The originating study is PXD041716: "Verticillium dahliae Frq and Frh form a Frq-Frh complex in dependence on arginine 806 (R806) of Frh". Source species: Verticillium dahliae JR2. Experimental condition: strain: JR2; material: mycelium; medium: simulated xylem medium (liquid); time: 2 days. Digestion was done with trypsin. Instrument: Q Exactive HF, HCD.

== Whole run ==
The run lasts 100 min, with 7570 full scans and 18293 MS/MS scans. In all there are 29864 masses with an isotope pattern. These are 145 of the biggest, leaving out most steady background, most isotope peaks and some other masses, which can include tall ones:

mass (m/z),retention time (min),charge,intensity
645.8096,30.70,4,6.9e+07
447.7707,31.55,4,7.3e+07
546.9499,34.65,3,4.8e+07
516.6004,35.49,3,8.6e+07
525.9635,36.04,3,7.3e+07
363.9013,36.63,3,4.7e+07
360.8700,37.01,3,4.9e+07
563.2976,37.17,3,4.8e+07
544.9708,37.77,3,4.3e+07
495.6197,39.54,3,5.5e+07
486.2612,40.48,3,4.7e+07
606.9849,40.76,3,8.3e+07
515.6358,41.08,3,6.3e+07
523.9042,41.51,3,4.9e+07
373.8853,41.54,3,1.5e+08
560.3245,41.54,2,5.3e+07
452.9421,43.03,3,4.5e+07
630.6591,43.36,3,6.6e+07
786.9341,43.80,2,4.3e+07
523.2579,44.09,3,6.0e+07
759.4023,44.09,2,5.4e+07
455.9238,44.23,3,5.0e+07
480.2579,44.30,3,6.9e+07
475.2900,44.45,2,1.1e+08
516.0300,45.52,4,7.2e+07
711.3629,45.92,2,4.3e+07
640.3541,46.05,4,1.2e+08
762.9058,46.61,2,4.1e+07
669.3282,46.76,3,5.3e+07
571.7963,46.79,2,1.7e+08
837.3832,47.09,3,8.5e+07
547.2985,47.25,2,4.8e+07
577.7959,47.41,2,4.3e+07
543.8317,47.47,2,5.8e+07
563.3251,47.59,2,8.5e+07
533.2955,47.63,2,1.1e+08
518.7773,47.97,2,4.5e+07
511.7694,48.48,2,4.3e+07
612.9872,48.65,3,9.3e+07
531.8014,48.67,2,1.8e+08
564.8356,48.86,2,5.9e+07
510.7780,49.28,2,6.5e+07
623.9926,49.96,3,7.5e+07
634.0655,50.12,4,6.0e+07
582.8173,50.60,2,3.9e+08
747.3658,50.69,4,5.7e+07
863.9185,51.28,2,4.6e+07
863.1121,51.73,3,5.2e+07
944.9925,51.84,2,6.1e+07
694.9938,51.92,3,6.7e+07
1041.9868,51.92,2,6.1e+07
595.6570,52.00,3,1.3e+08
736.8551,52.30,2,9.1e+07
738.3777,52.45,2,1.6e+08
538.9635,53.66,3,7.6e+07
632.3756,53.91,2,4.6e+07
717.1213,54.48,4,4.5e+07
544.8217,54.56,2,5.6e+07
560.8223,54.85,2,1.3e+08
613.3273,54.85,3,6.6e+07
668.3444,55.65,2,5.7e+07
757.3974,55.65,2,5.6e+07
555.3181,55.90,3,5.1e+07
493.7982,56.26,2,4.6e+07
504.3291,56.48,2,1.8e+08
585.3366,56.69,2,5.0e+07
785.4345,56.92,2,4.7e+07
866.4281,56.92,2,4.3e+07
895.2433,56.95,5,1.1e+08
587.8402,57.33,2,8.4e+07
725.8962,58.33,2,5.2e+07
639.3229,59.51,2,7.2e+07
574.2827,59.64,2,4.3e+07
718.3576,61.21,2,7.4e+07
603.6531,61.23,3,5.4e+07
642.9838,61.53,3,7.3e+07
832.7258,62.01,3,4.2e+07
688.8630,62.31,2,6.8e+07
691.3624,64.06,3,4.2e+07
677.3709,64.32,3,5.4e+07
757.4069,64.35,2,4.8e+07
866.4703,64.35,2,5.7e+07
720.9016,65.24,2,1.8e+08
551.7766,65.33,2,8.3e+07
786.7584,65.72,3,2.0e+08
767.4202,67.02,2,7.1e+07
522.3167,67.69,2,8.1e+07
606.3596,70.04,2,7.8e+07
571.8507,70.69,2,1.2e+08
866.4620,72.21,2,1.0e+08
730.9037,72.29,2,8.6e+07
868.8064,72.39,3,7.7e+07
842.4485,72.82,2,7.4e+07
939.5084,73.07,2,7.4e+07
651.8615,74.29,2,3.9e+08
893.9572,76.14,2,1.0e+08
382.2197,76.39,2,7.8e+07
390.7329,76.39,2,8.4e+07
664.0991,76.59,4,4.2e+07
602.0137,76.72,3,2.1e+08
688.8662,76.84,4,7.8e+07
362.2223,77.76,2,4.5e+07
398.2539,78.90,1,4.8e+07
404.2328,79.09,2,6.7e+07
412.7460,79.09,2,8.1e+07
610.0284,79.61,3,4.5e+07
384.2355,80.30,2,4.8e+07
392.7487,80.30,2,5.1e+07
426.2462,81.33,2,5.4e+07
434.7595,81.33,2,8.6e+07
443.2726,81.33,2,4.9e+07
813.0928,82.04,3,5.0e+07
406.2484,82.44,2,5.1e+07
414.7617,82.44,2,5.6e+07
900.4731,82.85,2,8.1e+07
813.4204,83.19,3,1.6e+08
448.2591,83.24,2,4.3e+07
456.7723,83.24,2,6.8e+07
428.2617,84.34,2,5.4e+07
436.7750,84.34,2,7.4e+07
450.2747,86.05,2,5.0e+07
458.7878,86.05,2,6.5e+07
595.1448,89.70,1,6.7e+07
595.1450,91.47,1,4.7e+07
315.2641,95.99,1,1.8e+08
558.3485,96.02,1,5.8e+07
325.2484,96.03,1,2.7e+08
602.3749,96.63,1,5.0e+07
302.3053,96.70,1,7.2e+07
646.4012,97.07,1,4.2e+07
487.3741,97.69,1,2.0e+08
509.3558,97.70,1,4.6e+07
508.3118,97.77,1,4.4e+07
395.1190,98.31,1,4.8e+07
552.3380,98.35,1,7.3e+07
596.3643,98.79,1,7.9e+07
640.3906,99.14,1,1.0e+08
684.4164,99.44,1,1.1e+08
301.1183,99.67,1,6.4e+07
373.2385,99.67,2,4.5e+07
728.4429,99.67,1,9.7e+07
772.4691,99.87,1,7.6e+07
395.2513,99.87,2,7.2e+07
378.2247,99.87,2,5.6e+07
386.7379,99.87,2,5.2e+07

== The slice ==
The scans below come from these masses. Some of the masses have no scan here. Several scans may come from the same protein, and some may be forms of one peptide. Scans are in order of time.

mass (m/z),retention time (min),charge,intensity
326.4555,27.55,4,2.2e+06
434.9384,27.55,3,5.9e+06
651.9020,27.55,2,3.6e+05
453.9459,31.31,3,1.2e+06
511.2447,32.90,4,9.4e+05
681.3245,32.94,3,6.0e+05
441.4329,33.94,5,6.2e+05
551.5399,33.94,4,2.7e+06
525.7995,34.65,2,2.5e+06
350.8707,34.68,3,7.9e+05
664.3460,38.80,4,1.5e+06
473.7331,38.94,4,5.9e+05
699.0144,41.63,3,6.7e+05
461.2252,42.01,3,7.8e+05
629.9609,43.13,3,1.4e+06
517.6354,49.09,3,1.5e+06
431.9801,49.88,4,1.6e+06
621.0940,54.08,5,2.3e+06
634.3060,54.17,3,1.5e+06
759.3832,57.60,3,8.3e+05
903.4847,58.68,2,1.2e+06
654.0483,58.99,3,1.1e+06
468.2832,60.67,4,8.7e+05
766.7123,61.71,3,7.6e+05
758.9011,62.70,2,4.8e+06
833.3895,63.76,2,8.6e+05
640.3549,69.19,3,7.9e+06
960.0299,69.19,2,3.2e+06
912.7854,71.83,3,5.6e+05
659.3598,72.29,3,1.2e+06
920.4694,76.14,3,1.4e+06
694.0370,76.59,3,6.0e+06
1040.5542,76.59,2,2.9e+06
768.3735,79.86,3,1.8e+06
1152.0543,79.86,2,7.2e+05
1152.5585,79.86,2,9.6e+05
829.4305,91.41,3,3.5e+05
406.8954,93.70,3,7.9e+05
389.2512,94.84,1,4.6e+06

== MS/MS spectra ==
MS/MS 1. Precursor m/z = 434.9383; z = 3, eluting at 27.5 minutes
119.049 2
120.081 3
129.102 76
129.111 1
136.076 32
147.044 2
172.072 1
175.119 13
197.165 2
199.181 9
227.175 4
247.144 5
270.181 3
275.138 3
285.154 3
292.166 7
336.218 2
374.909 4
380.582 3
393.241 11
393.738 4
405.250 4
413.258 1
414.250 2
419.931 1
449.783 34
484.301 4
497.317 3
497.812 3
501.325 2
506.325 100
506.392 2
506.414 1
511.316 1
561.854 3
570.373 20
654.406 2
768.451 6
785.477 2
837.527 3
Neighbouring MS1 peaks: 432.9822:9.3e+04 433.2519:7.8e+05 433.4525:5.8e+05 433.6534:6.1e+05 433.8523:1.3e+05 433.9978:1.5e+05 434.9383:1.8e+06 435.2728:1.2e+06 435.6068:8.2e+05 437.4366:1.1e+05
Fragment annotation: y1 +R 175.12, y4 +AVR 501.33, y6^2+ +GL 336.22, y7 +N 785.48, y7^2+ 393.24, y8^2+ +L 449.78, y9^2+ +L 506.33, y10^2+ +K 570.37, y10^3+ 380.58, b2 +YK 292.17, b3 +L 405.25, y3-NH3 413.26, y4-NH3 484.30, y6-NH3 654.41, y7-NH3 768.45, y9-NH3^2+ 497.81, y10-NH3^2+ 561.85, b2-NH3 275.14, int NG 172.07, int LL-CO 199.18, int LL 227.18, int LNG 285.15, Imm-Y 136.08
Top candidate: YKLLNGLAVRR (99%)
From: 40S ribosomal protein S3 (BJF96_g4548, A0A2J8CNG2)

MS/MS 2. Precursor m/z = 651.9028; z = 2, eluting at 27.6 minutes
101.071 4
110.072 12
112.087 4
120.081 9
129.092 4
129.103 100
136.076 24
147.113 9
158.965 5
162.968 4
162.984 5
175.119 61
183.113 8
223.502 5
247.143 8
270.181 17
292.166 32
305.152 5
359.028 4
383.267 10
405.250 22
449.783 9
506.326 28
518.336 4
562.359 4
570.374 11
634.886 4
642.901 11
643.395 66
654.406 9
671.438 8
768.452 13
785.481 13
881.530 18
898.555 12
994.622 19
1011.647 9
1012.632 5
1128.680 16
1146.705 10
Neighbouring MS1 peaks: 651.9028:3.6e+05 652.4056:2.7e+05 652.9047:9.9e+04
Same neutral mass as scan 1, at another charge and at about the same time. Shared peaks include scan 1's b2, b3, y1, y7, y8^2+, y9^2+ and y10^2+.
Fragment annotation: y1 +R 175.12, y6 671.44, y7 +N 785.48, y8 +L 898.56, y8^2+ 449.78, y9 +L 1011.65, y9^2+ 506.33, y10^2+ +K 570.37, b2 +YK 292.17, b3 +L 405.25, b4 +L 518.34, b10 1128.68, y6-NH3 654.41, y7-NH3 768.45, y8-NH3 881.53, y9-NH3 994.62, p-H2O^2+ 642.90, p-NH3^2+ 643.40, Imm-R-NH3 112.09, Imm-Y 136.08
Top candidate: YKLLNGLAVRR (99%)
From: 40S ribosomal protein S3 (BJF96_g4548, A0A2J8CNG2)

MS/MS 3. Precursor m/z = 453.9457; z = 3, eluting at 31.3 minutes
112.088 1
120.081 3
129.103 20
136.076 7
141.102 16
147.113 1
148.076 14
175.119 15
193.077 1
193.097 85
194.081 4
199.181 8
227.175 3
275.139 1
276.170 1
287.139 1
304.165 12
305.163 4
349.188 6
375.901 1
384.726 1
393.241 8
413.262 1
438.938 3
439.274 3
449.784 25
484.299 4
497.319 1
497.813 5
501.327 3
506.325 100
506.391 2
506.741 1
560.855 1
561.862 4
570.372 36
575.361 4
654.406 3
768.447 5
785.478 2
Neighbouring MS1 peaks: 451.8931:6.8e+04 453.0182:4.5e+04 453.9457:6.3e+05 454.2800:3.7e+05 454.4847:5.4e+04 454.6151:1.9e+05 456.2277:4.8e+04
Compared with scan 1, the neutral mass is about 57.02 Da heavier. Recurring here: scan 1's y1, y4, y7, y7^2+, y8^2+, y9^2+ and y10^2+. Moved by the same mass: that scan's b2 to 349.19.
Fragment annotation: y1 +R 175.12, y4 +AVR 501.33, y7 +NGL 785.48, y7^2+ 393.24, y8^2+ +L 449.78, y9^2+ +L 506.33, y10^2+ +K 570.37, b2 +[Carbamidomethyl]-YK 349.19, b4 +LL 575.36, y3-NH3 413.26, y4-NH3 484.30, y6-NH3 654.41, y7-NH3 768.45, y7-NH3^2+ 384.73, y9-NH3^2+ 497.81, y10-NH3^2+ 561.86, a1 193.10, int LL-CO 199.18, int LL 227.18, Imm-R-NH3 112.09, Imm-Y 136.08
Top candidate: [Carbamidomethyl]-YKLLNGLAVRR (85%)
From: 40S ribosomal protein S3 (BJF96_g4548, A0A2J8CNG2)

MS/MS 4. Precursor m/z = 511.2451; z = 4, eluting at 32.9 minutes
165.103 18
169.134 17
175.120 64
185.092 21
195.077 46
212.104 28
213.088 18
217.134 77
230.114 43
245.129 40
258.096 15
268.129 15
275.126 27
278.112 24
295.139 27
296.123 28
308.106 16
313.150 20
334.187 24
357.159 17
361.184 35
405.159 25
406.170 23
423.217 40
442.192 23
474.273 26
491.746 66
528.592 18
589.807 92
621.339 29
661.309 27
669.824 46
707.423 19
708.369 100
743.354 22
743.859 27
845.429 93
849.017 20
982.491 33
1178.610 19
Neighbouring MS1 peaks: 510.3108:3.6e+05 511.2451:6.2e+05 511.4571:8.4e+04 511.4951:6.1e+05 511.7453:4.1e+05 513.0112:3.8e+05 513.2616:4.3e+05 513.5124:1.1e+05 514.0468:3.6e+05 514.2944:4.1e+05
Fragment annotation: y1 +R 175.12, y3 +AD 361.18, y4 +L 474.27, y5 +F 621.34, y6 +S 708.37, y7 +H 845.43, y7^2+ 423.22, y8 +H 982.49, y8^2+ 491.75, y10 +PV 1178.61, y10^2+ 589.81, y11^2+ +C[Carbamidomethyl] 669.82, y12^2+ +F 743.35, y11-NH3^2+ 661.31, b2-H2O 213.09, b4-H2O 442.19, int TQ-H2O 212.10, int PF-CO 217.13, int TQ 230.11, int PF 245.13, int HH 275.13, int FC[Carbamidomethyl] 308.11, int PVH 334.19, int C[Carbamidomethyl]PV 357.16, int PFC[Carbamidomethyl] 405.16, y12^2+ isotope 743.86
Top candidate: ETTQPFC[Carbamidomethyl]PVHHSFLADR (99%)
From: methionine--tRNA ligase (BJF96_g9938, A0AA44W9V3)

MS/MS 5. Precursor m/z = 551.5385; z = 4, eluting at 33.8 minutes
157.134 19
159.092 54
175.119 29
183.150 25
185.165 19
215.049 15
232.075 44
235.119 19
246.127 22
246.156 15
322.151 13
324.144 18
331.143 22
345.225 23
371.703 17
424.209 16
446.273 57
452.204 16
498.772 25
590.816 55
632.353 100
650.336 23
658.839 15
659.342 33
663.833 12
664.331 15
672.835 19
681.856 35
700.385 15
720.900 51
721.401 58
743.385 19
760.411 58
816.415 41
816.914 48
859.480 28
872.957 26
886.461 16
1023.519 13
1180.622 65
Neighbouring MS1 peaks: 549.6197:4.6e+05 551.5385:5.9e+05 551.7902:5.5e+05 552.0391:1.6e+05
Fragment annotation: y1 +R 175.12, y2 +A 246.16, y3 +V 345.23, y4 +T 446.27, y5 +W 632.35, y6 +Q 760.41, y7 +V 859.48, y8^2+ +H 498.77, y10 +PS 1180.62, y10^2+ 590.82, y11^2+ +H 659.34, y14^2+ +GAW 816.42, y15^2+ +I 872.96, b7 700.39, b8 +W 886.46, b9 +H 1023.52, b12^2+ +PSH 672.84, y6-NH3 743.39, y6-H2O^2+ 371.70, y11-H2O^2+ 650.34, b12-H2O^2+ 663.83, int AC[Carbamidomethyl] 232.08, int HP 235.12, int HPS 322.15, int WH 324.14, int VAC[Carbamidomethyl] 331.14, int GAWH 452.20, Imm-W 159.09, b12-H2O^2+ isotope 664.33, y14^2+ isotope 816.91
Top candidate: KVAC[Carbamidomethyl]IGAWHPSHVQWTVAR (99%)
From: Large ribosomal subunit protein uL3 (BJF96_g443, A0A2J8CI74)

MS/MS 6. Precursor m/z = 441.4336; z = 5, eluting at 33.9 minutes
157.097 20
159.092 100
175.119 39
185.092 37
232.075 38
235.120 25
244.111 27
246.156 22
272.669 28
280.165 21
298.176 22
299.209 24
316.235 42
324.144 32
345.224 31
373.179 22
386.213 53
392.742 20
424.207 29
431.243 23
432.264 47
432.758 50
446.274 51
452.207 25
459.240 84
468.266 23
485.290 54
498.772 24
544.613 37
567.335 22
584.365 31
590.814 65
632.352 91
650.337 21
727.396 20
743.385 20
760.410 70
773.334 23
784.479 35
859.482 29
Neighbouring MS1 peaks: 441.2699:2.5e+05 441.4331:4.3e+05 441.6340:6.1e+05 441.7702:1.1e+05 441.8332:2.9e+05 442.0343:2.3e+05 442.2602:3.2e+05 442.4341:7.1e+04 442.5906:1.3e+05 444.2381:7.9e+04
The same neutral mass as scan 5, in a different charge state and at about the same time. Shared peaks include scan 5's y2, y3, y4, y5, y6, y7, y8^2+ and y10^2+.
Fragment annotation: y1 +R 175.12, y2 +A 246.16, y3 +V 345.22, y4 +T 446.27, y5 +W 632.35, y6 +Q 760.41, y7 +V 859.48, y8^2+ +H 498.77, y10^2+ +PS 590.81, y14^3+ 544.61, b3 +KVA 299.21, b4 +C[Carbamidomethyl] 459.24, y6-NH3 743.39, y11-H2O^2+ 650.34, a4 431.24, int PS-CO 157.10, int PS 185.09, int AC[Carbamidomethyl] 232.08, int HP 235.12, int WH 324.14, int GAWH 452.21, Imm-W 159.09
Top candidate: KVAC[Carbamidomethyl]IGAWHPSHVQWTVAR (99%)
From: Large ribosomal subunit protein uL3 (BJF96_g443, A0A2J8CI74)

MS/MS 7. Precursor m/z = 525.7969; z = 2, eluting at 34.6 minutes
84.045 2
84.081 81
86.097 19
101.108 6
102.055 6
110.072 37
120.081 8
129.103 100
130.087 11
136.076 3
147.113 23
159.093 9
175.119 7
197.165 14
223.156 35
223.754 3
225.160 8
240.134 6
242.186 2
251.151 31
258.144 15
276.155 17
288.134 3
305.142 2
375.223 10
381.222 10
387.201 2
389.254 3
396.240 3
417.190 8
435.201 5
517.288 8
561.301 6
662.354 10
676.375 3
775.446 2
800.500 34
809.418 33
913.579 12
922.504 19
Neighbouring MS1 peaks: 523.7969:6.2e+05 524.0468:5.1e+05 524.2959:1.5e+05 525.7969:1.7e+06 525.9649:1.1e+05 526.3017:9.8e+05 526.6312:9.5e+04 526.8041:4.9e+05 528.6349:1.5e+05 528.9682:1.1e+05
Fragment annotation: y1 +K 147.11, y2 +E 276.16, y3 +V 375.22, y4 +W 561.30, y5 +T 662.35, y6 +F 809.42, y7 +L 922.50, b2 +KL 242.19, b3 +F 389.25, b5 +TW 676.38, b6 +V 775.45, y1-H2O 129.10, y1-NH3 130.09, y2-H2O 258.14, b2-NH3 225.16, a1 101.11, p-NH3^2+ 517.29, int TWV 387.20, int FTW-H2O 417.19, int FTW 435.20, Imm-E-H2O 84.05, Imm-K-NH3 84.08, Imm-L/I 86.10, Imm-E 102.06, Imm-F 120.08, Imm-W 159.09
Top candidate: KLFTWVEK (90%)
From: alcohol dehydrogenase (NADP(+)) (BJF96_g9939, A0AA44W8G8)

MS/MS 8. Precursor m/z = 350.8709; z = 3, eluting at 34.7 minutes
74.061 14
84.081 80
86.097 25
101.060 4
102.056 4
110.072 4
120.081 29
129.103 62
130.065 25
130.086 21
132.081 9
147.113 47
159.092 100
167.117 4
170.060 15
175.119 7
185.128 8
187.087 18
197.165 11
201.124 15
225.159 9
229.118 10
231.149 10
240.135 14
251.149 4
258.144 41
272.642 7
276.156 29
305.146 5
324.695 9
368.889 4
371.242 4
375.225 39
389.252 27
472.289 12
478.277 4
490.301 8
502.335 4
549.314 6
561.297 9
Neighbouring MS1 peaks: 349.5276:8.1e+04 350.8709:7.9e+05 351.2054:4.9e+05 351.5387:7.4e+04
The same neutral mass as scan 7, at another charge and at about the same time. Shared peaks include that scan's b3, y1, y2, y3 and y4.
Fragment annotation: y1 +K 147.11, y1^2+ 74.06, y2 +E 276.16, y3 +V 375.23, y4 +W 561.30, b3 +KLF 389.25, b4 +T 490.30, y1-H2O 129.10, y1-NH3 130.09, y2-H2O 258.14, y4-NH3^2+ 272.64, b2-NH3 225.16, b3-H2O 371.24, b4-H2O 472.29, int VE-CO 201.12, int VE 229.12, Imm-K-NH3 84.08, Imm-L/I 86.10, Imm-E 102.06, Imm-F 120.08, Imm-W 159.09
Top candidate: KLFTWVEK (99%)
From: alcohol dehydrogenase (NADP(+)) (BJF96_g9939, A0AA44W8G8)

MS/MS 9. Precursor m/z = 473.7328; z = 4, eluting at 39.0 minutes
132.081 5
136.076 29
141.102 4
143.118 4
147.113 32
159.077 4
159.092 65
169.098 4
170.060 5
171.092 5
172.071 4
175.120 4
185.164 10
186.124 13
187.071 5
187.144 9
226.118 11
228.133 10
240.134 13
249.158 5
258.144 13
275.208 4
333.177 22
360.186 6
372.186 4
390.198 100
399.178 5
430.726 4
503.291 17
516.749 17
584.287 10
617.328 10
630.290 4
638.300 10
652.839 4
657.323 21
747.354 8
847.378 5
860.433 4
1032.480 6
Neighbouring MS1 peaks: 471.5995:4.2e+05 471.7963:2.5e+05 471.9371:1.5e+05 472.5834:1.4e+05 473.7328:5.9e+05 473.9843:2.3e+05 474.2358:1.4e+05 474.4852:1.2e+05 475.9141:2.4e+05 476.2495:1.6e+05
Fragment annotation: y1 +K 147.11, y3 +GE 333.18, y4 +G 390.20, y5 +I 503.29, y6 +N 617.33, b2 +GK 186.12, b5 +FNH 584.29, b6 +Y 747.35, b7 +L 860.43, b7^2+ 430.73, b9 +GD 1032.48, b9^2+ 516.75, b11^2+ +WG 638.30, y2-H2O 258.14, y4-H2O 372.19, y7-NH3 657.32, b2-NH3 169.10, int GE-CO 159.08, int GN 172.07, int GE 187.07, int NI 228.13, int FNH 399.18, Imm-Y 136.08, Imm-W 159.09
Top candidate: GKFNHYLGDWGNIGGEK (99%)
From: Cytochrome b-c1 complex subunit 8 (BJF96_g2642, A0A2J8FS22)

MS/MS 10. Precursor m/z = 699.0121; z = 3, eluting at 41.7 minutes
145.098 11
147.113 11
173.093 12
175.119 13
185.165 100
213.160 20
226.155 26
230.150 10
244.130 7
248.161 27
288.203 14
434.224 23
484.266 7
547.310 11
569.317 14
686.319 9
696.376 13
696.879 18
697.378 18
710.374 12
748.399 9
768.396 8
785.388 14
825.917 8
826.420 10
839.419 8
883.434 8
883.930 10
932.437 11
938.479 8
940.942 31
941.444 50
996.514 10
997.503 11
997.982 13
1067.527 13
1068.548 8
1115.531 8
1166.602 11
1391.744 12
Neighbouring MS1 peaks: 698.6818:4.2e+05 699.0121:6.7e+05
Fragment annotation: y1 +R 175.12, y2 +L 288.20, y5 +SGH 569.32, y6 +Q 697.38, y9 +AEV 996.51, b2 +TK 230.15
Top candidate: TKTNFDEYVAEVQSGHLR picked at isotope +1 (70%); alternatively TKTN[Deamidated]FDEYVAEVQSGHLR (15%)
From: V-type proton ATPase subunit H (BJF96_g2283, A0AA45APH3)

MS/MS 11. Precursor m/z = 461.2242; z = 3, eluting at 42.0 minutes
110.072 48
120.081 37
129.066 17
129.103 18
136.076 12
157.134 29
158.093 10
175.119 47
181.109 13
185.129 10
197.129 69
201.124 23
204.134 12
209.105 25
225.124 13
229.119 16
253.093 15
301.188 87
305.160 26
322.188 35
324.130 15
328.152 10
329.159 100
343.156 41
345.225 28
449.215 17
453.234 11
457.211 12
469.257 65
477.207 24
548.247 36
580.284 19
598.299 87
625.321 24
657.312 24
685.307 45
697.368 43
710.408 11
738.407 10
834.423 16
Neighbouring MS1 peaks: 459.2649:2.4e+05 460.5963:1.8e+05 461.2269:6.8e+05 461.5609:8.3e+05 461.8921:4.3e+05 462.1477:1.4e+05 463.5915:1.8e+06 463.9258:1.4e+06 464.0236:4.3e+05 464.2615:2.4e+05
Fragment annotation: y1 +R 175.12, y2 +F 322.19, y3 +F 469.26, y4 +E 598.30, y5 +V 697.37, y6 +H 834.42, y7^2+ +A 453.23, b2 +[Gln->pyro-Glu]-QI 225.12, b4 +DH 477.21, b5 +A 548.25, b6 +H 685.31, b6^2+ 343.16, b8^2+ +VE 457.21, y1-NH3 158.09, y2-NH3 305.16, y4-H2O 580.28, a2 197.13, a4 449.22, a6 657.31, int HA-CO 181.11, int ID-CO 201.12, int HA 209.11, int ID 229.12, int DH 253.09, int DHA 324.13, Imm-H 110.07, Imm-F 120.08
Top candidate: [Gln->pyro-Glu]-QIDHAHVEFFR (99%)
From: Phospho-2-dehydro-3-deoxyheptonate aldolase (BJF96_g862, A0AA45AQY7)

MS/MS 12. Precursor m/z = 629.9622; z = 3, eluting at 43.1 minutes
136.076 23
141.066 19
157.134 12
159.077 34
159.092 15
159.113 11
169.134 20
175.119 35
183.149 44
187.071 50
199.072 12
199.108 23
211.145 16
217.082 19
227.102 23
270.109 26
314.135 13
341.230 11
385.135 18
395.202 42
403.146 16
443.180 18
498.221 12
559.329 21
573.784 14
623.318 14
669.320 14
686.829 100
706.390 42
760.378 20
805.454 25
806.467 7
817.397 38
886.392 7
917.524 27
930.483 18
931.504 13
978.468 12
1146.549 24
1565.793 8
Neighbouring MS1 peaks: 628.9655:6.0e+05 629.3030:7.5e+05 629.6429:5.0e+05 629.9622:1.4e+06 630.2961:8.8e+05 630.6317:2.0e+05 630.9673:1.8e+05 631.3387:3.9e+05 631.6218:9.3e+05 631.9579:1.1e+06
Fragment annotation: y1 +R 175.12, y3 +GY 395.20, y5 +LD 623.32, y6 +H 760.38, y7 +G 817.40, y8 +L 930.48, y10 +SE 1146.55, y10^2+ 573.78, y12^2+ +PE 686.83, b2 +GE 187.07, b4 +TD 403.15, b3-H2O 270.11, b4-H2O 385.14, b5-H2O 498.22, a2 159.08, int IP-CO 183.15, int TD-H2O 199.07, int PE-CO 199.11, int IP 211.15, int TD 217.08, int PE 227.10, int PES 314.14, int PESE 443.18, Imm-Y 136.08
Top candidate: GETDIPESELGHLDGYR (99%)
From: Glycosyl hydrolase (BJF96_g4782, A0AA44WJN9)

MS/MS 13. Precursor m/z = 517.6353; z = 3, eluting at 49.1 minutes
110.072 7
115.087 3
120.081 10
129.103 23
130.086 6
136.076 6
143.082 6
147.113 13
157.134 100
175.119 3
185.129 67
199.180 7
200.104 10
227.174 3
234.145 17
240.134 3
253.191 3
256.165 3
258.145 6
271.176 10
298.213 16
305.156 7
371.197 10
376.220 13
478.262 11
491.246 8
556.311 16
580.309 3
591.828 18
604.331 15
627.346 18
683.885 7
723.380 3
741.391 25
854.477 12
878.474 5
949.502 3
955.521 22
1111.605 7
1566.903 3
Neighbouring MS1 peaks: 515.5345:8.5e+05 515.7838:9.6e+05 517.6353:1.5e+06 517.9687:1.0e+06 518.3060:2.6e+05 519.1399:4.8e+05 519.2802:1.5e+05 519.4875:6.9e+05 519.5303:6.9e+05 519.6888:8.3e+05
Fragment annotation: y1 +K 147.11, y2 +S 234.15, y4 +AA 376.22, y5 +D 491.25, y6 +L 604.33, y7 +H 741.39, y7^2+ 371.20, y8 +L 854.48, y9 +T 955.52, y9^2+ 478.26, y11 +GV 1111.61, y11^2+ 556.31, y12^2+ +A 591.83, y13^2+ +A 627.35, y14^2+ +L 683.89, b2 +AL 185.13, b3 +L 298.21, y1-H2O 129.10, y1-NH3 130.09, y7-H2O 723.38, a2 157.13, int AA-CO 115.09, int AA 143.08, int LL-CO 199.18, int AAG 200.10, int LL 227.17, int GVT-H2O 240.13, int LAA 256.17, int GVT 258.15, Imm-H 110.07
Top candidate: ALLAAGVTLHLDAASK (99%)
From: glutamate-5-semialdehyde dehydrogenase (VDGE_08587, A0A366NK16)

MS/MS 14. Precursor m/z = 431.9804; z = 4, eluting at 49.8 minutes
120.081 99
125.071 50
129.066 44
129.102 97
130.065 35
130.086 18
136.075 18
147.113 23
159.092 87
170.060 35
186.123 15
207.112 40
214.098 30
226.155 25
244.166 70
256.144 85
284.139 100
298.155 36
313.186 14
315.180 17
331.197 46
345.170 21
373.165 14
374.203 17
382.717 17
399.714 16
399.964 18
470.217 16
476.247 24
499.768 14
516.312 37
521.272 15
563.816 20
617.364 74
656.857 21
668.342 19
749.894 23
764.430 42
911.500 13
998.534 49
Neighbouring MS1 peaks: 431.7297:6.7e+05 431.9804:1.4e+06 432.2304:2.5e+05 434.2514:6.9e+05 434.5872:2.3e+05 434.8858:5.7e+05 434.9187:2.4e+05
Fragment annotation: y1 +K 147.11, y2 +P 244.17, y3 +S 331.20, y5 +GK 516.31, y6 +T 617.36, y7 +F 764.43, y7^2+ 382.72, y8 +F 911.50, y9 +S 998.53, y9^2+ 499.77, y10^2+ +K 563.82, y11^2+ +W 656.86, y12^2+ +W 749.89, y13^4+ +P 399.71, b2 +GA 129.07, y1-H2O 129.10, y1-NH3 130.09, y2-H2O 226.16, y3-H2O 313.19, y7-NH3^2+ 374.20, int GK 186.12, int PW-CO 256.14, int PW 284.14, int WK 315.18, int WW-CO 345.17, int WW 373.17, int PWW 470.22, Imm-F 120.08, Imm-W 159.09, y13^4+ isotope 399.96
Top candidate: GAPWWKSFFTGKSPK picked at isotope +1 (99%)
From: NAD-specific glutamate dehydrogenase (VDGE_05703, A0A444S7R6)

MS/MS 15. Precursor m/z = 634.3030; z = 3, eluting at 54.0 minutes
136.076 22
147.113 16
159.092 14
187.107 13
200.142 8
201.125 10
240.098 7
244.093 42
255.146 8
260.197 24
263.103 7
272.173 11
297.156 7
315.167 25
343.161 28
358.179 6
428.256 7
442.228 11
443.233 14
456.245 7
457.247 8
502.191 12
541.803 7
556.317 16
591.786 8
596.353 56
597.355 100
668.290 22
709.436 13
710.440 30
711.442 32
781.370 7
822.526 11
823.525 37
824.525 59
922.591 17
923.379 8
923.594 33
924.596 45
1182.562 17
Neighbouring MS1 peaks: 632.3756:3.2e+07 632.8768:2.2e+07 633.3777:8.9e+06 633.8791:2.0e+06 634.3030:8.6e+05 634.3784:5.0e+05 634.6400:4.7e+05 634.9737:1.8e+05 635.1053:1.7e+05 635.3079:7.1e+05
Fragment annotation: y1 +K 147.11, y2 +I 260.20, y10 1182.56, y10^2+ 591.79, b2-H2O 240.10, b4-H2O 502.19, Imm-Y 136.08
Top candidate: QEFDAKPFGDYDIDIK (60%)
From: alcohol dehydrogenase (NADP(+)) (BJF96_g9939, A0AA44W8G8), if the peptide is right

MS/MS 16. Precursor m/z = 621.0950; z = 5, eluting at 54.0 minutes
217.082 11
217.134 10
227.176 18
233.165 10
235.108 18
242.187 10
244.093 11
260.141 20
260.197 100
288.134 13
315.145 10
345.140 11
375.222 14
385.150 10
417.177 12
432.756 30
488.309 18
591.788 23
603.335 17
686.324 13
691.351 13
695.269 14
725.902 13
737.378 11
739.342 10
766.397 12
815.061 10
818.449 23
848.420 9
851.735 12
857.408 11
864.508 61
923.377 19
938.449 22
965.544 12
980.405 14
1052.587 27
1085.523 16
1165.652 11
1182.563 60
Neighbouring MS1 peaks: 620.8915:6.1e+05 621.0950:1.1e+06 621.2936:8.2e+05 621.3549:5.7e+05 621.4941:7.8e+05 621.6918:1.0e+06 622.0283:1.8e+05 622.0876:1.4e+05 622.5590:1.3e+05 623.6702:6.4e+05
Fragment annotation: y2 +IK 260.20, y3 +D 375.22, y4 +I 488.31, y5 +D 603.34, y6 +Y 766.40, y8 +GD 938.45, y9 +F 1085.52, y10 +P 1182.56, y10^2+ 591.79, y12^2+ +AK 691.35, y21^3+ 857.41, b3 +GAD 244.09, b4 +T 345.14, y2-H2O 242.19, int DT 217.08, int TW-CO 260.14, int TW 288.13, int WQ 315.15, int PFGD 417.18, int PFGDYD 695.27
Top candidate: GADTWQEFHKQEFDAKPFGDYDIDIK picked at isotope +1 (85%)
From: alcohol dehydrogenase (NADP(+)) (BJF96_g9939, A0AA44W8G8)

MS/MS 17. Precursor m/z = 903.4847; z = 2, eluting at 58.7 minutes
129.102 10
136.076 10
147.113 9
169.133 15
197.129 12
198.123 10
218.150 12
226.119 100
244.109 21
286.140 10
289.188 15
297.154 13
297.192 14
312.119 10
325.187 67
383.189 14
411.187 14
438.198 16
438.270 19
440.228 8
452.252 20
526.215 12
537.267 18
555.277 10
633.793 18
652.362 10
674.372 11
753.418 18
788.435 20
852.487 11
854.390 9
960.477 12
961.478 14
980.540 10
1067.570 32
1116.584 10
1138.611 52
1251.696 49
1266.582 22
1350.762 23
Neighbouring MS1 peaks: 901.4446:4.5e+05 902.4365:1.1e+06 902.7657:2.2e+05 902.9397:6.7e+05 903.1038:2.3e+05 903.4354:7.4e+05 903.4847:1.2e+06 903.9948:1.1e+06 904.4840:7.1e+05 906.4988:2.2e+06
Fragment annotation: y1 +K 147.11, y2 +A 218.15, y3 +A 289.19, y4 +Y 452.25, y6 +SL 652.36, y7 +T 753.42, y8 +V 852.49, y9 +Q 980.54, y10 +S 1067.57, y11 +A 1138.61, y12 +I 1251.70, y13 +V 1350.76, y15^2+ +PQ 788.44, b5 555.28, y1-H2O 129.10, b4-H2O 438.20, b5-H2O 537.27, int PQ-CO 198.12, int PQ 226.12, int PQV 325.19, int PQVI 438.27, Imm-Y 136.08
Top candidate: ETPQVIASQVTSLYAAK (99%)
From: NAD-specific glutamate dehydrogenase (VDGE_05703, A0A444S7R6)

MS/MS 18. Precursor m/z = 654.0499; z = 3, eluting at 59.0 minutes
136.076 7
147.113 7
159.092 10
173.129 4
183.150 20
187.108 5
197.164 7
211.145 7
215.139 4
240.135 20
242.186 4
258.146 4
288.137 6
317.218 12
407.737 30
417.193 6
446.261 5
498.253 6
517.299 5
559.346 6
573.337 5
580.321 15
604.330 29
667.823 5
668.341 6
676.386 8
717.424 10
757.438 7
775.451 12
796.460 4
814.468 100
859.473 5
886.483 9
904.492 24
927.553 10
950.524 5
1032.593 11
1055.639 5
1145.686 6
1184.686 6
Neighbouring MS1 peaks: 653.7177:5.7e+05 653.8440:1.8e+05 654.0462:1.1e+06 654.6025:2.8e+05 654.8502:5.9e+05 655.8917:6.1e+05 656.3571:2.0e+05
Fragment annotation: y1 +K 147.11, y3 +GL 317.22, y4 +E 446.26, y5 +A 517.30, y6 +S 604.33, y8 +PI 814.47, y8^2+ 407.74, y9 +I 927.55, y10 +K 1055.64, y11 +E 1184.69, y15^2+ 859.47, b2 +KL 242.19, b5 +FTW 676.39, b6 +V 775.45, b7 +E 904.49, b8 +K 1032.59, b9 +I 1145.69, b9^2+ 573.34, b13^2+ 757.44, y8-H2O 796.46, b7-H2O 886.48, int IP-CO 183.15, int IP 211.15, int EK-H2O 240.14, int EK 258.15, int TW 288.14, int PISAE 498.25, Imm-W 159.09
Top candidate: KLFTWVEKIPISAEGLK picked at isotope +1 (99%)
From: alcohol dehydrogenase (NADP(+)) (BJF96_g9939, A0AA44W8G8)

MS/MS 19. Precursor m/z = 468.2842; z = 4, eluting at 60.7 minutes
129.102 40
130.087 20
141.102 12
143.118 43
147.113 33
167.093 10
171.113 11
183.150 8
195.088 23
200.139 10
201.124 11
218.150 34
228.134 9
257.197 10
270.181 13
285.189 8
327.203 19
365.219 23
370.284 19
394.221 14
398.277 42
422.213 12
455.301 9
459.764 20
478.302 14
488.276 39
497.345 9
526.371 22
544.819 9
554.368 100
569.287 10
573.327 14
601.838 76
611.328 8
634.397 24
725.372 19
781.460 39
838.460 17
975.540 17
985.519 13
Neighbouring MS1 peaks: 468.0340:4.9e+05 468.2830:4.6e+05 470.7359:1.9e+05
Fragment annotation: y1 +K 147.11, y2 +A 218.15, y3 +F 365.22, y4 +L 478.30, y6 +GV 634.40, y7 +F 781.46, y8^2+ +H 459.76, y9 +G 975.54, y9^2+ 488.28, y10^2+ +I 544.82, y11^2+ +G 573.33, y12^2+ +G 601.84, b3 +KVG 285.19, b4 +I 398.28, b5 +V 497.35, b6 +G 554.37, y1-H2O 129.10, y1-NH3 130.09, y2-H2O 200.14, y2-NH3 201.12, a3 257.20, a4 370.28, a6 526.37, int GI-CO 143.12, int GH-CO 167.09, int GI 171.11, int GH 195.09, int GIG 228.13, int VGI 270.18, int GIVG 327.20
Top candidate: KVGIVGIGGIGHFGVLFAK picked at isotope +1 (99%)
From: alcohol dehydrogenase (NADP(+)) (BJF96_g9939, A0AA44W8G8)

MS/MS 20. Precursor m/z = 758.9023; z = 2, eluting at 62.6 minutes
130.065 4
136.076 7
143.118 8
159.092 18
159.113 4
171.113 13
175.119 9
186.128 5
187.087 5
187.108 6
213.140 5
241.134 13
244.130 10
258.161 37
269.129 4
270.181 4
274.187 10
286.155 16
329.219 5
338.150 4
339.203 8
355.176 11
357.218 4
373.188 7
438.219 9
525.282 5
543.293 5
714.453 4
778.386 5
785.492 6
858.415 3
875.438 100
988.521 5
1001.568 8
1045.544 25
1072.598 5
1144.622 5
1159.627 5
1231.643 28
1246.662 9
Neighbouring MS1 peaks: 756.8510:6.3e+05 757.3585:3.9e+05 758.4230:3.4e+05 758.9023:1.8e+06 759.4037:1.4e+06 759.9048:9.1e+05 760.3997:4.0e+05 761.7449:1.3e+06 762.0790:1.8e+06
Fragment annotation: y1 +R 175.12, y2 +V 274.19, y8 778.39, y9 +P 875.44, y9^2+ 438.22, y10 +L 988.52, y11 +G 1045.54, y12 +V 1144.62, y13 +S 1231.64, b2 +WV 286.16, b3 +S 373.19, y9-NH3 858.42, b3-H2O 355.18, a2 258.16, int GL-CO 143.12, int VS-CO 159.11, int GL 171.11, int VS 187.11, int SVG 244.13, int VGL 270.18, Imm-W 159.09
Top candidate: WVSVGLPGGGGFEVR (99%)
From: alcohol dehydrogenase (NADP(+)) (BJF96_g9939, A0AA44W8G8)

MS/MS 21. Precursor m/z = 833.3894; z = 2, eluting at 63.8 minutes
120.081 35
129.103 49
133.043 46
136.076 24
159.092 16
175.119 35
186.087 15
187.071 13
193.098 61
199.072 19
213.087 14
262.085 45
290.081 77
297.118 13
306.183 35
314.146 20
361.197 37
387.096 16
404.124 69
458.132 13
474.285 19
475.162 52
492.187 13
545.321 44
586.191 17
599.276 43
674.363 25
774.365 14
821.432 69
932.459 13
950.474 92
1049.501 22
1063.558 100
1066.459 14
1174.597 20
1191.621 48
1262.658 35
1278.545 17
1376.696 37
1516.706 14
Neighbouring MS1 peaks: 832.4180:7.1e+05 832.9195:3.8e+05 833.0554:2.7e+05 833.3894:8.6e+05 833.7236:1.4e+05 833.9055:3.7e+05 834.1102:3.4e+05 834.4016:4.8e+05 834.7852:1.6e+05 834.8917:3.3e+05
Fragment annotation: y1 +R 175.12, y2 +W 361.20, y3 +I 474.29, y4 +A 545.32, y5 +E 674.36, y6 +F 821.43, y7 +E 950.47, y8 +L 1063.56, y9 +Q 1191.62, y10 +A 1262.66, y11 +N 1376.70, b2 +C[Carbamidomethyl]E 290.08, b3 +N 404.12, b4 +A 475.16, y7-H2O 932.46, y9-NH3 1174.60, b3-NH3 387.10, b4-NH3 458.13, b5-NH3 586.19, a1 133.04, a2 262.09, int NA 186.09, int NAQ 314.15, Imm-F 120.08, Imm-W 159.09
Top candidate: C[Carbamidomethyl]ENAQLEFEAIWR (99%)
From: NAD-specific glutamate dehydrogenase (VDGE_05703, A0A444S7R6)

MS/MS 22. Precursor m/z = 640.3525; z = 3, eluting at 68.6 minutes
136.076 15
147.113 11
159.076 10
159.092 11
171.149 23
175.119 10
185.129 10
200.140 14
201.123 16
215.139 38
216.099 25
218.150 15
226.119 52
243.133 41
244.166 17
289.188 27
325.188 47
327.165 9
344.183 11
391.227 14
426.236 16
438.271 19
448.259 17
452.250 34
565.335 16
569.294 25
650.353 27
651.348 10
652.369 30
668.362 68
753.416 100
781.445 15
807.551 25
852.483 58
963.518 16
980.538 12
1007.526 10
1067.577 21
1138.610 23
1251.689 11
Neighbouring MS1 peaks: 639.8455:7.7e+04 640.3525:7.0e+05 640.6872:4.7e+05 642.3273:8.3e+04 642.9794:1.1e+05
Compared with scan 17, this peptide measures about 113.08 Da heavier. Recurring here: scan 17's y2, y3, y4, y6, y7, y9, y11 and y12. Moved by the same mass: scan 17's b5 to 668.36 (b6 here).
Fragment annotation: y1 +K 147.11, y2 +A 218.15, y3 +A 289.19, y4 +Y 452.25, y5 +L 565.34, y6 +S 652.37, y7 +T 753.42, y9 +QV 980.54, y11 +AS 1138.61, y12 +I 1251.69, b2 +IE 243.13, b3 +T 344.18, b5 +PQ 569.29, b6 +V 668.36, b7 +I 781.45, b8 +A 852.48, b10 +SQ 1067.58, y2-H2O 200.14, y2-NH3 201.12, y9-NH3 963.52, b6-H2O 650.35, a2 215.14, int AS 159.08, int IA 185.13, int SQ 216.10, int PQ 226.12, int PQV 325.19, int TPQ 327.17, int TPQV 426.24, int PQVI 438.27, Imm-Y 136.08
Top candidate: IETPQVIASQVTSLYAAK (99%)
From: NAD-specific glutamate dehydrogenase (VDGE_05703, A0A444S7R6)

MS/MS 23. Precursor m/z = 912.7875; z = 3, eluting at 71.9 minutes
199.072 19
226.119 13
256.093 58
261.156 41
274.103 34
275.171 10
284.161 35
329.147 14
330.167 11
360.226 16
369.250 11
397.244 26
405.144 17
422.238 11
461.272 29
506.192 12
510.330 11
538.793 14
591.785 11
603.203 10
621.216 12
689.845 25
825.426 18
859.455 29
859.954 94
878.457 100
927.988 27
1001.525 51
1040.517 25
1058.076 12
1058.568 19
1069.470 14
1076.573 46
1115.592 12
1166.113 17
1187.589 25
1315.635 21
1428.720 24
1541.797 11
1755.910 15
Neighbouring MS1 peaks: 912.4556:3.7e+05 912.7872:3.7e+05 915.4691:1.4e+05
Fragment annotation: y2 +NK 261.16, y3 +V 360.23, y4 +T 461.27, y16 1755.91, y16^2+ 878.46, y17^2+ +V 927.99, y18^2+ +F 1001.53, y19^2+ +I 1058.08, y20^2+ +D 1115.59, y21^2+ +T 1166.11, b3 +DTG 274.10, b4 +M 405.14, b5 +T 506.19, b6 +D 621.22, b2-H2O 199.07, b3-H2O 256.09, b6-H2O 603.20, int TDI 330.17
Top candidate: DTGMTDIFVPC[Carbamidomethyl]GGRPESIDLITVNK picked at isotope +1 (90%)
From: NAD-specific glutamate dehydrogenase (VDGE_05703, A0A444S7R6)

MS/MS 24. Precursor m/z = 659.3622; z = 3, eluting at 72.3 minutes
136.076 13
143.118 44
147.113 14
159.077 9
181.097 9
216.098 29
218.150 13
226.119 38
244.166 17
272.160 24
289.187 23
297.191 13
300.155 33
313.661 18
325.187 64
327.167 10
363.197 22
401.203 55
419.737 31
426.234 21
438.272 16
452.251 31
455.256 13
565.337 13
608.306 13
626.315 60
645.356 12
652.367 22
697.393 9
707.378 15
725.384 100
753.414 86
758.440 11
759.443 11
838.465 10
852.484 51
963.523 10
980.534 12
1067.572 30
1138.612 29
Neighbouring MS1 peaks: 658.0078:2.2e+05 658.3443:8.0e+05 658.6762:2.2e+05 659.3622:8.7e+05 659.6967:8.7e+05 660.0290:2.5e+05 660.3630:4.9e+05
Compared with scan 22, this peptide measures about 57.03 Da heavier. The peaks in common include that scan's y2, y3, y4, y5, y6, y7, y9 and y11. Moved by the same mass: that scan's b2 to 300.16, b3 to 401.20, b5 to 626.32, b6 to 725.38, b7 to 838.47.
Fragment annotation: y1 +K 147.11, y2 +A 218.15, y3 +A 289.19, y4 +Y 452.25, y5 +L 565.34, y6 +S 652.37, y7 +T 753.41, y8 +V 852.48, y9 +Q 980.53, y10 +S 1067.57, y11 +A 1138.61, b2 +[Carbamidomethyl]-IE 300.16, b3 +T 401.20, b5 +PQ 626.32, b6 +V 725.38, b7 +I 838.47, y9-NH3 963.52, b5-H2O 608.31, b6-H2O 707.38, a1 143.12, a2 272.16, int AS 159.08, int SQ 216.10, int PQ 226.12, int PQV 325.19, int TPQ 327.17, int TPQV 426.23, int PQVI 438.27, Imm-Y 136.08
Top candidate: [Carbamidomethyl]-IETPQVIASQVTSLYAAK (70%)
From: NAD-specific glutamate dehydrogenase (VDGE_05703, A0A444S7R6), if the peptide is right

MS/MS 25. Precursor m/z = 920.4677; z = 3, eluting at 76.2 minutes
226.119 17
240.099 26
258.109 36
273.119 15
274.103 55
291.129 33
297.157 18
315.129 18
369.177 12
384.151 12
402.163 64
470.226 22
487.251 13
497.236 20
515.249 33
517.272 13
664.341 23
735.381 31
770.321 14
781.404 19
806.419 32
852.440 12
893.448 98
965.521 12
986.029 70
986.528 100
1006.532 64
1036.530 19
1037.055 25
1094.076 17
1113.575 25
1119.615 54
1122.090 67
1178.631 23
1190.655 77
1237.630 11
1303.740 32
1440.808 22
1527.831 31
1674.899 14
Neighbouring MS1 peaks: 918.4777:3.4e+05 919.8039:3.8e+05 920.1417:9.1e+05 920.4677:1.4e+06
Fragment annotation: y4 517.27, y5 +F 664.34, y6 +A 735.38, y7 +A 806.42, y8 +S 893.45, y9 +I 1006.53, y10 +L 1119.62, y11 +A 1190.66, y12 +L 1303.74, y13 +H 1440.81, y14 +S 1527.83, y15 +F 1674.90, y18^2+ +PQA 986.03, y21^2+ +GNT 1122.09, y22^2+ +L 1178.63, b3 +SGE 274.10, b4 +Q 402.16, b5 +L 515.25, y2-NH3 273.12, y21-NH3^2+ 1113.58, b4-H2O 384.15, b5-H2O 497.24, a5 487.25, int PQ 226.12, int EQ-H2O 240.10, int EQ 258.11, int PQA 297.16, int GEQ 315.13, y18^2+ isotope 986.53
Top candidate: SGEQLGNTPQAFSHLALISAAFNLDR picked at isotope +2 (95%)
From: Glycosyl hydrolase (BJF96_g4782, A0AA44WJN9)

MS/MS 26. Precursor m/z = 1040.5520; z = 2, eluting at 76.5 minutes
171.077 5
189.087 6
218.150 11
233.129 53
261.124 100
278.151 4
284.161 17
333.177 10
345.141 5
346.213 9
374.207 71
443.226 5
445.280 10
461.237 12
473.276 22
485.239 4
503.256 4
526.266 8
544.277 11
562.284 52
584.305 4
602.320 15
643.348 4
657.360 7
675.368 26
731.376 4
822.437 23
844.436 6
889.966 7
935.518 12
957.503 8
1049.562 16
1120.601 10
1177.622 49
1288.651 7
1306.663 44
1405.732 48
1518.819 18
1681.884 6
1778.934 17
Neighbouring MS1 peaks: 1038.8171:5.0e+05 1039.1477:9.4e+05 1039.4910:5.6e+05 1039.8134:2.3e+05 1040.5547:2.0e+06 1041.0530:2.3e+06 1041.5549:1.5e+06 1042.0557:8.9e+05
Fragment annotation: y2 +AK 218.15, y3 +D 333.18, y4 +Q 461.24, y7 +FIT 822.44, y8 +L 935.52, y9 +N 1049.56, y10 +A 1120.60, y11 +G 1177.62, y12 +E 1306.66, y15 +YIV 1681.88, y16 +P 1778.93, y16^2+ 889.97, b2 +ST 189.09, b5 +IPY 562.28, b6 +I 675.37, b13 1405.73, b14 +I 1518.82, y4-H2O 443.23, y12-H2O 1288.65, b2-H2O 171.08, b3-H2O 284.16, b5-H2O 544.28, b6-H2O 657.36, int PY-CO 233.13, int PY 261.12, int TQD 345.14, int IPY 374.21, int PYIV 473.28, int PYIVE 602.32
Top candidate: STIPYIVEGANLFITQDAK (99%)
From: NAD-specific glutamate dehydrogenase (VDGE_05703, A0A444S7R6)

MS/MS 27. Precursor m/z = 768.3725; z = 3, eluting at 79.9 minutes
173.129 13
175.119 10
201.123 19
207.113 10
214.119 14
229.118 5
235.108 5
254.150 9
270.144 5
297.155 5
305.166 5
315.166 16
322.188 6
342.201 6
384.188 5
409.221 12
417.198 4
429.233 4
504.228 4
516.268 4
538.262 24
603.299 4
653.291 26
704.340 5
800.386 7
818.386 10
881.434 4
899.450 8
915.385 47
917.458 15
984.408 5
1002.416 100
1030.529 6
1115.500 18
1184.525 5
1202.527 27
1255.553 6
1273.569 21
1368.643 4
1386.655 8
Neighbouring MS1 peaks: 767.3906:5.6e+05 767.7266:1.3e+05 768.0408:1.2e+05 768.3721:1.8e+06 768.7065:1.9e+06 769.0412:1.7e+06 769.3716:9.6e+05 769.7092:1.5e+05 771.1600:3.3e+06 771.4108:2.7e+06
Fragment annotation: y1 +R 175.12, y2 +F 322.19, y3 +S 409.22, y4 +E 538.26, y5 +D 653.29, y7 +FD 915.39, y8 +S 1002.42, y9 +L 1115.50, y10 +S 1202.53, y11 +A 1273.57, y12 +L 1386.66, b3 +GGV 214.12, b4 +T 315.17, b9 818.39, b10 +V 917.46, y8-H2O 984.41, y10-H2O 1184.53, y11-H2O 1255.55, y12-H2O 1368.64, b4-H2O 297.16, b5-H2O 384.19, b9-H2O 800.39, b10-H2O 899.45, int VT-CO 173.13, int VT 201.12, int SF-CO 207.11, int EV 229.12, int SF 235.11, int LEV 342.20, int SSLE 417.20, int SLEV 429.23
Top candidate: GGVTSSSLEVLASLSFDDESFR (99%)
From: NAD-specific glutamate dehydrogenase (VDGE_05703, A0A444S7R6)

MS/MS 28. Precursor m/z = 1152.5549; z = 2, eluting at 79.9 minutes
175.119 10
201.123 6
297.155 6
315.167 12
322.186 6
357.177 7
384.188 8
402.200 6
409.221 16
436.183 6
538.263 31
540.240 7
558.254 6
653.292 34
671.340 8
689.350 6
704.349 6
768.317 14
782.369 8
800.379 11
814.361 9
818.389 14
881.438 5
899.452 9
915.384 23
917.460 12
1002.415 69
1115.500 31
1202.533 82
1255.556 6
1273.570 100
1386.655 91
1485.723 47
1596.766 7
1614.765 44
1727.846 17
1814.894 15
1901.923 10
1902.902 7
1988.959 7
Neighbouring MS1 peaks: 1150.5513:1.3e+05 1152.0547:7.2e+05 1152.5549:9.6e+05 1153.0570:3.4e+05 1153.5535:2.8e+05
Fragment annotation: y1 +R 175.12, y2 +F 322.19, y3 +S 409.22, y4 +E 538.26, y5 +D 653.29, y6 +D 768.32, y7 +F 915.38, y8 +S 1002.42, y9 +L 1115.50, y10 +S 1202.53, y11 +A 1273.57, y12 +L 1386.66, y13 +V 1485.72, y14 +E 1614.77, y15 +L 1727.85, y16 +S 1814.89, y17 +S 1901.92, y18 +S 1988.96, b4 315.17, b5 +S 402.20, b8 +SSL 689.35, b9 +E 818.39, b10 +V 917.46, y11-H2O 1255.56, y14-H2O 1596.77, b4-H2O 297.16, b5-H2O 384.19, b7-H2O 558.25, b8-H2O 671.34, b9-H2O 800.38, b10-H2O 899.45, int VT 201.12
Top candidate: GGVTSSSLEVLASLSFDDESFR picked at isotope +1 (99%)
From: NAD-specific glutamate dehydrogenase (VDGE_05703, A0A444S7R6)

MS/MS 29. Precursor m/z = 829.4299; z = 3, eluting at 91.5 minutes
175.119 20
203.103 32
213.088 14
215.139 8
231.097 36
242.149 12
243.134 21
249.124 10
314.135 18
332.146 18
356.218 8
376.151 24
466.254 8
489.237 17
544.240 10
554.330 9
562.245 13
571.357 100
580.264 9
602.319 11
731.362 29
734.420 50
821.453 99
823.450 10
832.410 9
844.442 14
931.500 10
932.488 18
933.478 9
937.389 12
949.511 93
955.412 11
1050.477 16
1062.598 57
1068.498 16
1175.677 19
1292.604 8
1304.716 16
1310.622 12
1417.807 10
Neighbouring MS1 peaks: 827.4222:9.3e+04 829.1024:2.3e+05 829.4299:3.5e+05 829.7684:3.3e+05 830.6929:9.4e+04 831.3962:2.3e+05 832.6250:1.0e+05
Fragment annotation: y1 +R 175.12, y5 571.36, y6 +Y 734.42, y7 +S 821.45, y8 +Q 949.51, y9 +I 1062.60, y10 +I 1175.68, y11 +E 1304.72, y12 +L 1417.81, b2 +TE 231.10, b3 +T 332.15, b5 +FT 580.26, b8 +PDY 955.41, b9 +I 1068.50, b11 +LE 1310.62, y5-NH3 554.33, y8-H2O 931.50, y8-NH3 932.49, y8-H2O^2+ 466.25, b2-H2O 213.09, b3-H2O 314.14, b5-H2O 562.25, b8-H2O 937.39, b9-H2O 1050.48, b11-H2O 1292.60, a2 203.10, int LE-CO 215.14, int IQ 242.15, int LE 243.13, int TF 249.12, int ILE 356.22, int PDY 376.15, int PDYI 489.24, int PDYIL 602.32, int PDYILE 731.36
Top candidate: TETFTPDYILEIIQSYPSLVR picked at isotope +1 (99%)
From: NAD-specific glutamate dehydrogenase (VDGE_05703, A0A444S7R6)

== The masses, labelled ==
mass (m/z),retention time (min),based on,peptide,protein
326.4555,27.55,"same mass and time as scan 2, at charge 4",YKLLNGLAVRR,40S ribosomal protein S3 (A0A2J8CNG2)
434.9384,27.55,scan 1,YKLLNGLAVRR,40S ribosomal protein S3 (A0A2J8CNG2)
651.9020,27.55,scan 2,YKLLNGLAVRR,40S ribosomal protein S3 (A0A2J8CNG2)
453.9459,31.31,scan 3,[Carbamidomethyl]-YKLLNGLAVRR,40S ribosomal protein S3 (A0A2J8CNG2)
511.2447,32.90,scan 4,ETTQPFC[Carbamidomethyl]PVHHSFLADR,methionine--tRNA ligase (A0AA44W9V3)
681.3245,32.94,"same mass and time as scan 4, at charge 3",ETTQPFC[Carbamidomethyl]PVHHSFLADR,methionine--tRNA ligase (A0AA44W9V3)
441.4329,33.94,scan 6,KVAC[Carbamidomethyl]IGAWHPSHVQWTVAR,Large ribosomal subunit protein uL3 (A0A2J8CI74)
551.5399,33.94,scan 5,KVAC[Carbamidomethyl]IGAWHPSHVQWTVAR,Large ribosomal subunit protein uL3 (A0A2J8CI74)
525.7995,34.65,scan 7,KLFTWVEK,alcohol dehydrogenase (NADP(+)) (A0AA44W8G8)
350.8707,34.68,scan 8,KLFTWVEK,alcohol dehydrogenase (NADP(+)) (A0AA44W8G8)
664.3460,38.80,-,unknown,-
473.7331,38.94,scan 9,GKFNHYLGDWGNIGGEK,Cytochrome b-c1 complex subunit 8 (A0A2J8FS22)
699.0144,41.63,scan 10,TKTNFDEYVAEVQSGHLR picked at isotope +1 (uncertain),V-type proton ATPase subunit H (A0AA45APH3)
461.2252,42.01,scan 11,[Gln->pyro-Glu]-QIDHAHVEFFR,Phospho-2-dehydro-3-deoxyheptonate aldolase (A0AA45AQY7)
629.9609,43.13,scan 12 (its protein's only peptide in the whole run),GETDIPESELGHLDGYR,Glycosyl hydrolase (A0AA44WJN9) (rests on one peptide)
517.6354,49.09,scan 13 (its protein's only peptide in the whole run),ALLAAGVTLHLDAASK,glutamate-5-semialdehyde dehydrogenase (A0A366NK16) (rests on one peptide)
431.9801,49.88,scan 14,GAPWWKSFFTGKSPK picked at isotope +1,NAD-specific glutamate dehydrogenase (A0A444S7R6)
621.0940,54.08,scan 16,GADTWQEFHKQEFDAKPFGDYDIDIK picked at isotope +1,alcohol dehydrogenase (NADP(+)) (A0AA44W8G8)
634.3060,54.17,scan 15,QEFDAKPFGDYDIDIK (uncertain),"alcohol dehydrogenase (NADP(+)) (A0AA44W8G8), if the peptide is right"
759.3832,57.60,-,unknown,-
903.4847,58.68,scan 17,ETPQVIASQVTSLYAAK,NAD-specific glutamate dehydrogenase (A0A444S7R6)
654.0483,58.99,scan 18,KLFTWVEKIPISAEGLK picked at isotope +1,alcohol dehydrogenase (NADP(+)) (A0AA44W8G8)
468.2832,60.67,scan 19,KVGIVGIGGIGHFGVLFAK picked at isotope +1,alcohol dehydrogenase (NADP(+)) (A0AA44W8G8)
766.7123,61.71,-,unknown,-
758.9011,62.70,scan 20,WVSVGLPGGGGFEVR,alcohol dehydrogenase (NADP(+)) (A0AA44W8G8)
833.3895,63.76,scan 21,C[Carbamidomethyl]ENAQLEFEAIWR,NAD-specific glutamate dehydrogenase (A0A444S7R6)
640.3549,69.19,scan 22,IETPQVIASQVTSLYAAK,NAD-specific glutamate dehydrogenase (A0A444S7R6)
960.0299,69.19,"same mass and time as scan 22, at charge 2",IETPQVIASQVTSLYAAK,NAD-specific glutamate dehydrogenase (A0A444S7R6)
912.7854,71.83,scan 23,DTGMTDIFVPC[Carbamidomethyl]GGRPESIDLITVNK picked at isotope +1,NAD-specific glutamate dehydrogenase (A0A444S7R6)
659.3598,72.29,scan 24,[Carbamidomethyl]-IETPQVIASQVTSLYAAK (uncertain),"NAD-specific glutamate dehydrogenase (A0A444S7R6), if the peptide is right"
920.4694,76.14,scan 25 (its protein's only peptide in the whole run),SGEQLGNTPQAFSHLALISAAFNLDR picked at isotope +2,Glycosyl hydrolase (A0AA44WJN9) (rests on one peptide)
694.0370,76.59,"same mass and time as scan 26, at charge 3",STIPYIVEGANLFITQDAK,NAD-specific glutamate dehydrogenase (A0A444S7R6)
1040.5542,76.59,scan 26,STIPYIVEGANLFITQDAK,NAD-specific glutamate dehydrogenase (A0A444S7R6)
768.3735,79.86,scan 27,GGVTSSSLEVLASLSFDDESFR,NAD-specific glutamate dehydrogenase (A0A444S7R6)
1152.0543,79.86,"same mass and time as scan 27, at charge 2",GGVTSSSLEVLASLSFDDESFR,NAD-specific glutamate dehydrogenase (A0A444S7R6)
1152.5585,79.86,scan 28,GGVTSSSLEVLASLSFDDESFR picked at isotope +1,NAD-specific glutamate dehydrogenase (A0A444S7R6)
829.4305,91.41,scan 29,TETFTPDYILEIIQSYPSLVR picked at isotope +1,NAD-specific glutamate dehydrogenase (A0A444S7R6)
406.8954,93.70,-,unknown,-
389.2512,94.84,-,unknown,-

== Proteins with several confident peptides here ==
- Scans 7, 8, 16, 18, 19 and 20: 5 peptides of alcohol dehydrogenase (NADP(+)) (BJF96_g9939, A0AA44W8G8). These scans cover residues 14-39, 182-200, 271-285 and 318-334 of its 360 residues. Scan 15 may belong here too.
- Scans 12 and 25: 2 peptides of Glycosyl hydrolase (BJF96_g4782, A0AA44WJN9). These scans cover residues 381-397 and 644-669 of its 675 residues.
- Scans 14, 17, 21, 22, 23, 26, 27, 28 and 29: 8 peptides of NAD-specific glutamate dehydrogenase (VDGE_05703, A0A444S7R6). These scans cover residues 147-164, 458-478, 713-727, 860-884, 891-909, 928-949 and 976-988 of its 1094 residues. Scan 24 may belong here too.